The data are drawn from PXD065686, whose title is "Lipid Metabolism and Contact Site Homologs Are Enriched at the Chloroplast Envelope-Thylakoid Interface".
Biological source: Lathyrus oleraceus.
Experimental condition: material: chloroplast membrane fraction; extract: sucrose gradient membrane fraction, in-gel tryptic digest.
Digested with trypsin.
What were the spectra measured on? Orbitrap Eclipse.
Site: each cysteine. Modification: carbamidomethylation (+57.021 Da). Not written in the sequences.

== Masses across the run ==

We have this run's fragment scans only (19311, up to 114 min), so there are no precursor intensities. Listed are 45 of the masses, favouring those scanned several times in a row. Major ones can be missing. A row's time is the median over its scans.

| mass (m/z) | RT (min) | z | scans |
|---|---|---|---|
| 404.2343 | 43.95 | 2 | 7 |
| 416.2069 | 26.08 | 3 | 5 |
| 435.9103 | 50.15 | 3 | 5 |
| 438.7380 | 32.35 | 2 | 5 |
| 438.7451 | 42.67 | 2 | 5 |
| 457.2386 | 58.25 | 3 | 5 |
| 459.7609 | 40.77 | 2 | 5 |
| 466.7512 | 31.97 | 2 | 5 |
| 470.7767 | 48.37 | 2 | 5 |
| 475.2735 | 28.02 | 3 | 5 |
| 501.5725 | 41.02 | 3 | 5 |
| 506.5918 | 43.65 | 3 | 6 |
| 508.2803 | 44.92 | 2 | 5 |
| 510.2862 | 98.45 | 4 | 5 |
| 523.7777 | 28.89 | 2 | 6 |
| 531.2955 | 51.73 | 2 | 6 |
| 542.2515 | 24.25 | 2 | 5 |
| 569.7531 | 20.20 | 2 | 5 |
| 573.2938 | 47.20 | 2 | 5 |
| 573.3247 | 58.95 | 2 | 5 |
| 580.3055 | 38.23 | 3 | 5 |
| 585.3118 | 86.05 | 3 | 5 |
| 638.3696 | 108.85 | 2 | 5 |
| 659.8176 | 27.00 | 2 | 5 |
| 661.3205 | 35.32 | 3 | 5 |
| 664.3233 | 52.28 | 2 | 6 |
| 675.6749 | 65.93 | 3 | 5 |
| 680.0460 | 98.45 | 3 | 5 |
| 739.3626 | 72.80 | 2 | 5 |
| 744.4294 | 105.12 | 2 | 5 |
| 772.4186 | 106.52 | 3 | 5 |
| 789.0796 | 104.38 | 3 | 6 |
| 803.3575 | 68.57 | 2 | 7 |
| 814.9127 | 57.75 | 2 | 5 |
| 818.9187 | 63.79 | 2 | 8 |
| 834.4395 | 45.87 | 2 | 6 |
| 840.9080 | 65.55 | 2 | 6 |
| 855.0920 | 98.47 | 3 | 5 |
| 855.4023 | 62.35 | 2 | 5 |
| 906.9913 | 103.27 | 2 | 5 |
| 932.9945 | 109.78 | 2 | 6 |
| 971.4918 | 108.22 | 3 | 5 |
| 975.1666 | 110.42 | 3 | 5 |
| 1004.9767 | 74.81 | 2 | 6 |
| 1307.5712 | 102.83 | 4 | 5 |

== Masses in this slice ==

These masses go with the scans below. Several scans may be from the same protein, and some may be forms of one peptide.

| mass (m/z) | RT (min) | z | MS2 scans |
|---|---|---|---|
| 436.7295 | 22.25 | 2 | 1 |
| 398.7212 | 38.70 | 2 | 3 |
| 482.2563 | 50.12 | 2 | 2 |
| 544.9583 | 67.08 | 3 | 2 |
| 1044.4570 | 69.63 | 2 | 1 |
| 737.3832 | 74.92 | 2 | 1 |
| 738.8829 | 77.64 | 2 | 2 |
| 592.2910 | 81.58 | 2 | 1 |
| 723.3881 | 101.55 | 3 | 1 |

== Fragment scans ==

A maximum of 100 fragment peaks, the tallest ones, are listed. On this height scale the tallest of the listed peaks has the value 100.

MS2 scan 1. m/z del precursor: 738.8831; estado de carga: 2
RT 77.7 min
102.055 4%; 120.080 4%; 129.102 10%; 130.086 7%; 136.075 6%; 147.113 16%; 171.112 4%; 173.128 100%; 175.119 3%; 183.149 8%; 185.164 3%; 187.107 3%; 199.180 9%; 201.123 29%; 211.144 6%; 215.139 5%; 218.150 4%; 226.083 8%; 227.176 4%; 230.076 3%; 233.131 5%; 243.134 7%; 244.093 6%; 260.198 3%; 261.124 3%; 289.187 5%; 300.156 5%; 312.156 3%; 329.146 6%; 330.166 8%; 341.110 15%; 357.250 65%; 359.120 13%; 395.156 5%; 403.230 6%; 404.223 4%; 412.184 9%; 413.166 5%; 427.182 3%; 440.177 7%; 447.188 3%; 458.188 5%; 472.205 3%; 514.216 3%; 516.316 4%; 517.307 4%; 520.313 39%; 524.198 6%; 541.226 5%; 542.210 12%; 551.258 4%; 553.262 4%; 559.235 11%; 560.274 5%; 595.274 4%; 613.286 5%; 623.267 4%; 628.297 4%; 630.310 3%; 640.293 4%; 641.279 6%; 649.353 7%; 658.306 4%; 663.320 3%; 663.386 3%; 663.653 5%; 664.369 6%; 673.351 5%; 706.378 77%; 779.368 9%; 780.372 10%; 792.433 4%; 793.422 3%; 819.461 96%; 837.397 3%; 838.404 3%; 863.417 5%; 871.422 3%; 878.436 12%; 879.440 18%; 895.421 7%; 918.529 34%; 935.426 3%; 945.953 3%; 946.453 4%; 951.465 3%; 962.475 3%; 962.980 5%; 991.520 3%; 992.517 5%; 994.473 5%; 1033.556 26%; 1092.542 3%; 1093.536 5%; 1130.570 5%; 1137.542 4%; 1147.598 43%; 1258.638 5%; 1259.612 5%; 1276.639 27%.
Peak annotations: 147.11 [y(1) +K], 260.20 [y(2) +I], 357.25 [y(3) +P], 520.31 [y(4) +Y], 649.35 [y(5) +E], 706.38 [y(6) +G], 819.46 [y(7) +L], 918.53 [y(8) +V], 1033.56 [y(9) +D], 1147.60 [y(10) +N], 1276.64 [y(11) +E], 201.12 [b(2) +SL], 330.17 [b(3) +E], 559.24 [b(5) +ND], 658.31 [b(6) +V], 129.10 [y(1)-H2O], 130.09 [y(1)-NH3], 1130.57 [y(10)-NH3], 1258.64 [y(11)-H2O], 1259.61 [y(11)-NH3], 630.31 [y(11)-NH3²⁺], 312.16 [b(3)-H2O], 427.18 [b(4)-NH3], 541.23 [b(5)-H2O], 542.21 [b(5)-NH3], 640.29 [b(6)-H2O], 641.28 [b(6)-NH3], 173.13 [a(2)], 183.15 [int. PI-CO], 211.14 [int. PI], 215.14 [int. LE-CO], 226.08 [int. EN-H2O], 230.08 [int. ND], 243.13 [int. LE], 244.09 [int. EN], 261.12 [int. YP], 329.15 [int. NDV], 341.11 [int. END-H2O], 359.12 [int. END], 447.19 [int. GEYP], 458.19 [int. ENDV], 472.21 [int. LEND], 102.06 [immonium E], 136.08 [immonium Y]
Match: SLENDVLGEYPIK
Chance of being right: 99%
From: Protein LUTEIN DEFICIENT 5, chloroplastic (KIW84_033458, A0A9D4XWY2)
Probably mixed in: LGEHNIDVLEGNEQFINAAK (3+), giving 171.11 [b(2)], 218.15 [y(2)], 289.19 [y(3)], 300.16 [b(3)], 403.23 [y(4)], 516.32 [y(5)], 551.26 [b(5)], 663.39 [y(6)], 779.37 [b(7)], 878.44 [b(8)], 991.52 [b(9)]

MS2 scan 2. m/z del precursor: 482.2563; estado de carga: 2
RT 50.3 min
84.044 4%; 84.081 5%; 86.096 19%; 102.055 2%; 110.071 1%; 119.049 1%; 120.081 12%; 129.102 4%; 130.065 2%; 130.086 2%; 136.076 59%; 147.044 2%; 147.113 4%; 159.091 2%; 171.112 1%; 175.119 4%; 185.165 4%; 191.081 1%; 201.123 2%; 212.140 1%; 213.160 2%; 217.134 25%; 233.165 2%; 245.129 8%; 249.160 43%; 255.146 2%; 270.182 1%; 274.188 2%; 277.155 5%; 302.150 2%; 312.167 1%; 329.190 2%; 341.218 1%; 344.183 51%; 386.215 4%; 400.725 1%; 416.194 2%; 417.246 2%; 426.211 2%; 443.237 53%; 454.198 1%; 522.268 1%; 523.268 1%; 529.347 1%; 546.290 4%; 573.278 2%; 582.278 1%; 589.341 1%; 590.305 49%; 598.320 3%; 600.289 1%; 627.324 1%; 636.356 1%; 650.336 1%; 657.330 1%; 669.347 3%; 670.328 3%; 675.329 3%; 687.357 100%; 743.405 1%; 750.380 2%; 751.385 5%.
Peak annotations: 175.12 [y(1) +R], 329.19 [y(3) +GP], 386.22 [y(4) +G], 443.24 [y(5) +G], 590.31 [y(6) +F], 687.36 [y(7) +P], 344.18 [y(7)²⁺], 400.73 [y(8)²⁺ +L], 277.16 [b(2) +YL], 255.15 [y(2)-NH3], 312.17 [y(3)-NH3], 426.21 [y(5)-NH3], 573.28 [y(6)-NH3], 670.33 [y(7)-NH3], 249.16 [a(2)], 217.13 [int. PF-CO], 245.13 [int. PF], 302.15 [int. PFG], 416.19 [int. PFGGG], 86.10 [immonium L/I], 120.08 [immonium F], 136.08 [immonium Y]
Match: YLPFGGGPR
Chance of being right: 99%
From: Protein LUTEIN DEFICIENT 5, chloroplastic (KIW84_033458, A0A9D4XWY2)

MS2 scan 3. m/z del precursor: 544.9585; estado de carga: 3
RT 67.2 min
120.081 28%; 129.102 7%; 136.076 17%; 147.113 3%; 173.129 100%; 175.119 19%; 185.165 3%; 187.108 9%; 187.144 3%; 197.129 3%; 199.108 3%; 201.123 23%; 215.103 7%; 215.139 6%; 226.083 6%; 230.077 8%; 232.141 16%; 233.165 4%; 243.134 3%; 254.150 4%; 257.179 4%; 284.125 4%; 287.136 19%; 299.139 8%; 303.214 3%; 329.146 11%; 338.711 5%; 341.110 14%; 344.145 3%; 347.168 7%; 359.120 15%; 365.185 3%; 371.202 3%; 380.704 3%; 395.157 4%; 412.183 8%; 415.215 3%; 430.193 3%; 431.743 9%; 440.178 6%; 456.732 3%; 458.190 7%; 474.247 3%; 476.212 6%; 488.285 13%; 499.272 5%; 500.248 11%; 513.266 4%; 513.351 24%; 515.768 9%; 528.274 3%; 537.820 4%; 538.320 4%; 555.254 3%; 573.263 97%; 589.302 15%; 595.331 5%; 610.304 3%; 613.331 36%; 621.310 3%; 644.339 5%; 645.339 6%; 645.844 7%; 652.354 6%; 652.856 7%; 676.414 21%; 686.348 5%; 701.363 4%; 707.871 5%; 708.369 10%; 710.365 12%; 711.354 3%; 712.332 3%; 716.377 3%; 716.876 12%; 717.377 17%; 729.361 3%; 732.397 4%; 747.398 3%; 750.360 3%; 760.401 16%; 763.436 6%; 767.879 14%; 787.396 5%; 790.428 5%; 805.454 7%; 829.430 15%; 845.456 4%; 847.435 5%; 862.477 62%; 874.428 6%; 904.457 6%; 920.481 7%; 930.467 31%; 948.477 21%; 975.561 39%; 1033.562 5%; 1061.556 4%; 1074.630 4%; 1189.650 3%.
Compared with scan 1, the neutral mass is about 156.10 Da heavier. The peaks in common include scan 1's b(2). Shifted by that mass: that scan's y(1) to 303.21 (y(2) here), y(3) to 513.35 (y(4) here), y(4) to 676.41 (y(5) here), y(5) to 805.45 (y(6) here), y(6) to 862.48 (y(7) here).
Peak annotations: 175.12 [y(1) +R], 303.21 [y(2) +K], 513.35 [y(4) +PI], 257.18 [y(4)²⁺], 676.41 [y(5) +Y], 338.71 [y(5)²⁺], 805.45 [y(6) +E], 862.48 [y(7) +G], 431.74 [y(7)²⁺], 975.56 [y(8) +L], 488.29 [y(8)²⁺], 1074.63 [y(9) +V], 537.82 [y(9)²⁺], 1189.65 [y(10) +D], 595.33 [y(10)²⁺], 652.35 [y(11)²⁺ +N], 716.88 [y(12)²⁺ +E], 201.12 [b(2) +SL], 845.46 [y(7)-NH3], 707.87 [y(12)-H2O²⁺], 708.37 [y(12)-NH3²⁺], 173.13 [a(2)], 329.15 [int. NDV], 341.11 [int. END-H2O], 359.12 [int. END], 458.19 [int. ENDV], 136.08 [immonium Y], 538.32 [y(9)²⁺ isotope], 652.86 [y(11)²⁺ isotope], 717.38 [y(12)²⁺ isotope]
Match: SLENDVLGEYPIKR
Chance of being right: 99%
From: Protein LUTEIN DEFICIENT 5, chloroplastic (KIW84_033458, A0A9D4XWY2)

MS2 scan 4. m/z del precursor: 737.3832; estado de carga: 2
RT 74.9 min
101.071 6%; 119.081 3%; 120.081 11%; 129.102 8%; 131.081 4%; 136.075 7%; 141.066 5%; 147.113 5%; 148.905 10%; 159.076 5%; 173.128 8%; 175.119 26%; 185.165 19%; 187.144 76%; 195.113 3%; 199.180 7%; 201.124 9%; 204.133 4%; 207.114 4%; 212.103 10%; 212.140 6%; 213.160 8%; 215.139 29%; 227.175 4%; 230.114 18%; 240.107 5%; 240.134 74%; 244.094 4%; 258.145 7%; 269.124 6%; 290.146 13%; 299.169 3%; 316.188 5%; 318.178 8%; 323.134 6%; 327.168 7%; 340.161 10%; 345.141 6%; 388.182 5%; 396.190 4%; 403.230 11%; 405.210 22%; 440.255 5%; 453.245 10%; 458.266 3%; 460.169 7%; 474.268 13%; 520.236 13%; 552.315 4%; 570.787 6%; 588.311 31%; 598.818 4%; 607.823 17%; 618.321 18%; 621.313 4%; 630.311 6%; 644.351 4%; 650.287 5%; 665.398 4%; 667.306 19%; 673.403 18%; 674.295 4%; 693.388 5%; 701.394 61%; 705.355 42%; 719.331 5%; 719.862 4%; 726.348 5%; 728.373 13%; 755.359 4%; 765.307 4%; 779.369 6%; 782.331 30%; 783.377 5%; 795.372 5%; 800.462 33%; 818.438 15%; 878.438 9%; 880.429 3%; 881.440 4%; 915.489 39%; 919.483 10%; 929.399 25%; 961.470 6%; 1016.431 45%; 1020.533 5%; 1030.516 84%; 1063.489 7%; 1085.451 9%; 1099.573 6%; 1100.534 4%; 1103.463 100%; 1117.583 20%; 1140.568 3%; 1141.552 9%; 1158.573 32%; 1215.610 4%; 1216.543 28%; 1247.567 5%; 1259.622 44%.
Peak annotations: 175.12 [y(1) +R], 290.15 [y(2) +D], 403.23 [y(3) +I], 474.27 [y(4) +A], 588.31 [y(5) +N], 701.39 [y(6) +L], 800.46 [y(7) +V], 915.49 [y(8) +D], 1030.52 [y(9) +D], 1158.57 [y(10) +Q], 1259.62 [y(11) +T], 630.31 [y(11)²⁺], 215.14 [b(2) +TL], 316.19 [b(3) +T], 674.30 [b(6) +QDD], 1140.57 [y(10)-H2O], 1141.55 [y(10)-NH3], 570.79 [y(10)-H2O²⁺], 621.31 [y(11)-H2O²⁺], 755.36 [b(7)-H2O], 187.14 [a(2)], 728.37 [precursor-H2O²⁺], 299.17 [int. LNA], 345.14 [int. TQD], 460.17 [int. TQDD], 101.07 [immonium Q]
Match: TLTQDDVLNAIDR
Chance of being right: 99%
From: 3'(2'),5'-bisphosphate nucleotidase (KIW84_015542, A0A9D5BRF8)
Probably mixed in: GTVLSSFDFDSNGK (2+), giving 147.11 [y(1)], 159.08 [b(2)], 204.13 [y(2)], 258.15 [b(3)], 318.18 [y(3)], 405.21 [y(4)], 520.24 [y(5)], 667.31 [y(6)], 782.33 [y(7)], 929.40 [y(8)], 1016.43 [y(9)], 1103.46 [y(10)], 1216.54 [y(11)]

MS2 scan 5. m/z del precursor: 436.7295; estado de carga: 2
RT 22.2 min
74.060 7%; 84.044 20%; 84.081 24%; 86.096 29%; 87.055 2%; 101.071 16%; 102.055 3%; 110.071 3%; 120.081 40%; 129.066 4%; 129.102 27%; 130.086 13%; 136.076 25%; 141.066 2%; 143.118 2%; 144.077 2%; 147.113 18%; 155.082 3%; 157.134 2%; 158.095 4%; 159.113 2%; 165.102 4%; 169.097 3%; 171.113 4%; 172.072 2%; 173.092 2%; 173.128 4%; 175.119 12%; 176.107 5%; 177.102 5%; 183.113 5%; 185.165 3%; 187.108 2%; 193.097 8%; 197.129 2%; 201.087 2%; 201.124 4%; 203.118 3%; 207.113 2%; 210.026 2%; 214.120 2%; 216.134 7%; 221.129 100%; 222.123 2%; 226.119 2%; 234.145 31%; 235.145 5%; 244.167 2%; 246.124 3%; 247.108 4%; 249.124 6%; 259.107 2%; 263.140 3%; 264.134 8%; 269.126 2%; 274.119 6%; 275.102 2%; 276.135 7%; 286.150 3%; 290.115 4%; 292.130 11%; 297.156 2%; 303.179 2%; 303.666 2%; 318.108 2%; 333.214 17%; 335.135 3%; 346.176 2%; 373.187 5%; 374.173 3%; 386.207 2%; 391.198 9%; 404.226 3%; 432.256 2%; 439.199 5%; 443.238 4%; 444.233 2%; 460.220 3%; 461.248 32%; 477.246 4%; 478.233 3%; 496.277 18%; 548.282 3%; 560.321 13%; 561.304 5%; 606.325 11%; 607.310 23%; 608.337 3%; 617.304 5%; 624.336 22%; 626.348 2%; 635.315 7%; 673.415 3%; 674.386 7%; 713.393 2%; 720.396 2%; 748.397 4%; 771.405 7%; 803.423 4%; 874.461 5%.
Peak annotations: 147.11 [y(1) +K], 234.15 [y(2) +S], 333.21 [y(3) +V], 496.28 [y(4) +Y], 624.34 [y(5) +Q], 771.41 [y(6) +F], 386.21 [y(6)²⁺], 249.12 [b(2) +TF], 129.10 [y(1)-H2O], 130.09 [y(1)-NH3], 216.13 [y(2)-H2O], 606.33 [y(5)-H2O], 607.31 [y(5)-NH3], 303.67 [y(5)-H2O²⁺], 74.06 [a(1)], 221.13 [a(2)], 159.11 [int. VS-CO], 169.10 [int. VS-H2O], 187.11 [int. VS], 235.15 [int. YV-CO], 263.14 [int. YV], 264.13 [int. QY-CO], 276.14 [int. FQ], 292.13 [int. QY], 391.20 [int. QYV], 439.20 [int. FQY], 478.23 [int. QYVS], 84.04 [immonium Q-NH3], 84.08 [immonium K-NH3], 101.07 [immonium Q], 120.08 [immonium F], 136.08 [immonium Y]
Match: TFQYVSK
Chance of being right: 99%
From: Peroxisomal membrane protein PMP30B (KIW84_075080, A0A9D4ZXN0)
Probably mixed in: VNGYAEIEREK (3+), giving 214.12 [b(2)], 432.26 [y(3)], 561.30 [y(4)], 674.39 [y(5)], 803.42 [y(6)], 874.46 [y(7)]

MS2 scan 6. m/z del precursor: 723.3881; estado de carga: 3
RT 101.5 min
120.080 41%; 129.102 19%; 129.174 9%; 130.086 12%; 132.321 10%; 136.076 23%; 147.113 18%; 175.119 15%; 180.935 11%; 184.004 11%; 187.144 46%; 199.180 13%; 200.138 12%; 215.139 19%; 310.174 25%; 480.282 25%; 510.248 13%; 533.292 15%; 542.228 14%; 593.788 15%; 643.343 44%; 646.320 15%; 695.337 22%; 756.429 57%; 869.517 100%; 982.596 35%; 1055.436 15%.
Peak annotations: 147.11 [y(1) +K], 310.17 [y(2) +Y], 480.28 [y(4) +GL], 643.34 [y(5) +Y], 756.43 [y(6) +L], 869.52 [y(7) +I], 982.60 [y(8) +L], 215.14 [b(2) +TL], 129.10 [y(1)-H2O], 130.09 [y(1)-NH3], 187.14 [a(2)], 136.08 [immonium Y]
Match: TLTESPSNENLLILYGLYK
Chance of being right: 90%
From: ACB domain-containing protein (KIW84_024132, A0A9D4YET4)

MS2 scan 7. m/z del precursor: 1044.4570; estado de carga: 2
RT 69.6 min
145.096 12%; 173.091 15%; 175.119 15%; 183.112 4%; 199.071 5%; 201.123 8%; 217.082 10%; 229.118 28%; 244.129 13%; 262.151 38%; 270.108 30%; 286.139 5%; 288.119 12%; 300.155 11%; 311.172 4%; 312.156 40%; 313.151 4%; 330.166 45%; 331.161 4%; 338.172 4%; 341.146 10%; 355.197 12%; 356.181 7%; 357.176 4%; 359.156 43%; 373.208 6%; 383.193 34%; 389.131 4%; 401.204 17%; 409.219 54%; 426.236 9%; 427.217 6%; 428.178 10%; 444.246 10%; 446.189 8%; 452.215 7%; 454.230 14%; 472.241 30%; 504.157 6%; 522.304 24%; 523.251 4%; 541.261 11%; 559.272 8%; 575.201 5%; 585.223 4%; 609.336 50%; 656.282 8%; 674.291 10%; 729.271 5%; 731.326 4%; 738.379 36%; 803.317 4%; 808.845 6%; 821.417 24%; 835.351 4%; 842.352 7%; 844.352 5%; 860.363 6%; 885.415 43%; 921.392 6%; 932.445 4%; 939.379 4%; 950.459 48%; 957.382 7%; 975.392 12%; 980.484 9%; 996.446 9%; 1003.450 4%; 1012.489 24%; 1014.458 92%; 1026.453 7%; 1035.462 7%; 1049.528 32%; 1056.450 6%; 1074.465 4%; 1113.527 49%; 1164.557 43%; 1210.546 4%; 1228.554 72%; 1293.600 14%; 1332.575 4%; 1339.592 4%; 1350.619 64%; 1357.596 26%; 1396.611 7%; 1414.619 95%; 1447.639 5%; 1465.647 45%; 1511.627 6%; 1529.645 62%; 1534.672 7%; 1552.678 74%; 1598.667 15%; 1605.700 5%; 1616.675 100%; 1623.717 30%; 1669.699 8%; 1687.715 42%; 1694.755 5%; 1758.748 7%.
Peak annotations: 175.12 [y(1) +R], 262.15 [y(2) +S], 409.22 [y(3) +F], 522.30 [y(4) +L], 609.34 [y(5) +S], 738.38 [y(6) +E], 885.42 [y(7) +M[Oxidation]], 1014.46 [y(8) +E], 1113.53 [y(9) +V], 1228.55 [y(10) +D], 1357.60 [y(11) +E], 1414.62 [y(12) +G], 1529.65 [y(13) +D], 1616.68 [y(14) +S], 808.85 [y(14)²⁺], 1687.72 [y(15) +A], 1758.75 [y(16) +A], 229.12 [b(2) +LD], 330.17 [b(3) +T], 401.20 [b(4) +A], 472.24 [b(5) +A], 559.27 [b(6) +S], 731.33 [b(8) +DG], 860.36 [b(9) +E], 975.39 [b(10) +D], 1074.47 [b(11) +V], 821.42 [y(7)-CH4SO], 950.46 [y(8)-CH4SO], 996.45 [y(8)-H2O], 1049.53 [y(9)-CH4SO], 1164.56 [y(10)-CH4SO], 1210.55 [y(10)-H2O], 1293.60 [y(11)-CH4SO], 1339.59 [y(11)-H2O], 1350.62 [y(12)-CH4SO], 1396.61 [y(12)-H2O], 1465.65 [y(13)-CH4SO], 1511.63 [y(13)-H2O], 1552.68 [y(14)-CH4SO], 1598.67 [y(14)-H2O], 1623.72 [y(15)-CH4SO], 1669.70 [y(15)-H2O], 835.35 [y(15)-H2O²⁺], 1694.76 [y(16)-CH4SO], 921.39 [y(17)-H2O²⁺], 312.16 [b(3)-H2O], 383.19 [b(4)-H2O], 454.23 [b(5)-H2O], 541.26 [b(6)-H2O], 842.35 [b(9)-H2O], 957.38 [b(10)-H2O], 1056.45 [b(11)-H2O], 201.12 [a(2)], 373.21 [a(4)], 444.25 [a(5)], 1035.46 [precursor-H2O²⁺], 145.10 [int. TA-CO], 173.09 [int. TA], 199.07 [int. DT-H2O], 217.08 [int. DT], 244.13 [int. TAA], 270.11 [int. DTA-H2O], 288.12 [int. DTA], 331.16 [int. TAAS], 359.16 [int. DTAA], 389.13 [int. SDGE]
Match: LDTAASDGEDVEM[Oxidation]ESLFSR
Chance of being right: 99%
From: Protein LUTEIN DEFICIENT 5, chloroplastic (KIW84_033458, A0A9D4XWY2)

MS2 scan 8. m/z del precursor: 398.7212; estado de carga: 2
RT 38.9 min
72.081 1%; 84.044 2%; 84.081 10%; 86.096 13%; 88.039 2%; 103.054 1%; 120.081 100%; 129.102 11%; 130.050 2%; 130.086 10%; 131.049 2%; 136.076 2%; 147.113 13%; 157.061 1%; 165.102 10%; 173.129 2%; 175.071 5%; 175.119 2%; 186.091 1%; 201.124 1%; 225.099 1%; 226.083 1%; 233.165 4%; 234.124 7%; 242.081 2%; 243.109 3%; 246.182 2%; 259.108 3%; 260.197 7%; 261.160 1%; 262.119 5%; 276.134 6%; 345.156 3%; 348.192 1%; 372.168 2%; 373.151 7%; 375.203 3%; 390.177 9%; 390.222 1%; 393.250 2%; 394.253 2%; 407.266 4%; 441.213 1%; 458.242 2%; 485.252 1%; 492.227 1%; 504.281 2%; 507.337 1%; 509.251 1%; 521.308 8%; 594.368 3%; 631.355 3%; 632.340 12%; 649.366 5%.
Peak annotations: 147.11 [y(1) +K], 649.37 [y(6)], 261.16 [b(2) +FI], 129.10 [y(1)-H2O], 130.09 [y(1)-NH3], 632.34 [y(6)-NH3], 390.22 [b(3)-H2O], 233.17 [a(2)], 243.11 [int. ANG], 390.18 [int. FANG], 84.08 [immonium K-NH3], 86.10 [immonium L/I], 120.08 [immonium F]
Match: FIFANGK
Chance of being right: 80%
From: Probable glucan 1,3-alpha-glucosidase (KIW84_051910, A0A9D5AGN1), if the peptide is right

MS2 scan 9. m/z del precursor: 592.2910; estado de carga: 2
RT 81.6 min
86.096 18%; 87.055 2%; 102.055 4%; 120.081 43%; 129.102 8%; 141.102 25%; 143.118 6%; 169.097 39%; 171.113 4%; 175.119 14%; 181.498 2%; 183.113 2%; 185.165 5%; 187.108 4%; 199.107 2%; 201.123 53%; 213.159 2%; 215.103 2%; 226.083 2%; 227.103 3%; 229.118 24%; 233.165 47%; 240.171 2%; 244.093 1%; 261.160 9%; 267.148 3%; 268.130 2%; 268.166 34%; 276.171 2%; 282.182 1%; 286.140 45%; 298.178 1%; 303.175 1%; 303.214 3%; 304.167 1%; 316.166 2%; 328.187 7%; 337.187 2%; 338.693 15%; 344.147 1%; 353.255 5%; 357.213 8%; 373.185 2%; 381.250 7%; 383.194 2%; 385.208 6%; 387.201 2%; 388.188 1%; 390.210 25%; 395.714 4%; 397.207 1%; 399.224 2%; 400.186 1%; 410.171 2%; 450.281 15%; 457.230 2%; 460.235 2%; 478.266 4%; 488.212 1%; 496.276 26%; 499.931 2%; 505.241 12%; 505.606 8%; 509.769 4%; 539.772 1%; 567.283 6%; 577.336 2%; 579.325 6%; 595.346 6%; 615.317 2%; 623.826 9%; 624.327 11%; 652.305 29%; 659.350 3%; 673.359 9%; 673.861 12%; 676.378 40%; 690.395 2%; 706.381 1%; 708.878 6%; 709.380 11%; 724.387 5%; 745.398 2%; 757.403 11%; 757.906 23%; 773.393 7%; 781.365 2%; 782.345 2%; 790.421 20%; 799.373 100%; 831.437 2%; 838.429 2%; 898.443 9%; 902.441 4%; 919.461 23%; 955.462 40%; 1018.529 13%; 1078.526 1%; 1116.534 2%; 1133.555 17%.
Peak annotations: 175.12 [y(1) +R], 303.18 [y(3) +GA], 390.21 [y(4) +S], 505.24 [y(5) +D], 652.31 [y(6) +F], 799.37 [y(7) +F], 400.19 [y(7)²⁺], 898.44 [y(8) +V], 955.46 [y(9) +G], 229.12 [b(2) +DL], 286.14 [b(3) +G], 385.21 [b(4) +V], 373.19 [y(4)-NH3], 488.21 [y(5)-NH3], 781.37 [y(7)-H2O], 782.35 [y(7)-NH3], 268.13 [b(3)-H2O], 201.12 [a(2)], 357.21 [a(4)], 143.12 [int. LG-CO], 171.11 [int. LG], 304.17 [int. GVF], 410.17 [int. FFD], 86.10 [immonium L/I], 120.08 [immonium F]
Match: DLGVFFDSGAR
Chance of being right: 99%
From: RRM domain-containing protein (KIW84_051668, A0A9D4WMP7)
Probably mixed in: IFPAVLDVENPEFKR (3+), giving 261.16 [b(2)], 303.21 [y(2)], 450.28 [y(3)], 579.33 [y(4)], 676.38 [y(5)], 790.42 [y(6)], 919.46 [y(7)], 1018.53 [y(8)], 1133.56 [y(9)]

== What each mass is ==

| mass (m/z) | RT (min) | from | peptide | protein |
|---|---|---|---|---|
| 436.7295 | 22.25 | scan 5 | TFQYVSK | Peroxisomal membrane protein PMP30B (A0A9D4ZXN0) |
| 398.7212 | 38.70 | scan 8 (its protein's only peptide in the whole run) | FIFANGK (uncertain) | Probable glucan 1,3-alpha-glucosidase (A0A9D5AGN1), if the peptide is right (rests on one peptide) |
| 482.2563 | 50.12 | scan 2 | YLPFGGGPR | Protein LUTEIN DEFICIENT 5, chloroplastic (A0A9D4XWY2) |
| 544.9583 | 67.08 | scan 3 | SLENDVLGEYPIKR | Protein LUTEIN DEFICIENT 5, chloroplastic (A0A9D4XWY2) |
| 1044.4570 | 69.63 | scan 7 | LDTAASDGEDVEM[Oxidation]ESLFSR | Protein LUTEIN DEFICIENT 5, chloroplastic (A0A9D4XWY2) |
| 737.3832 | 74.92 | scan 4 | TLTQDDVLNAIDR | 3'(2'),5'-bisphosphate nucleotidase (A0A9D5BRF8) |
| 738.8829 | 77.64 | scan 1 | SLENDVLGEYPIK | Protein LUTEIN DEFICIENT 5, chloroplastic (A0A9D4XWY2) |
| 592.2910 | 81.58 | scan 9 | DLGVFFDSGAR | RRM domain-containing protein (A0A9D4WMP7) |
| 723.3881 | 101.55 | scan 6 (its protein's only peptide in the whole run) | TLTESPSNENLLILYGLYK | ACB domain-containing protein (A0A9D4YET4) (rests on one peptide) |

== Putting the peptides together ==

- Scans 1, 2, 3 and 7: 4 peptides of Protein LUTEIN DEFICIENT 5, chloroplastic (KIW84_033458, A0A9D4XWY2). These scans cover residues 255-273, 472-485 and 530-538 of its 633 residues.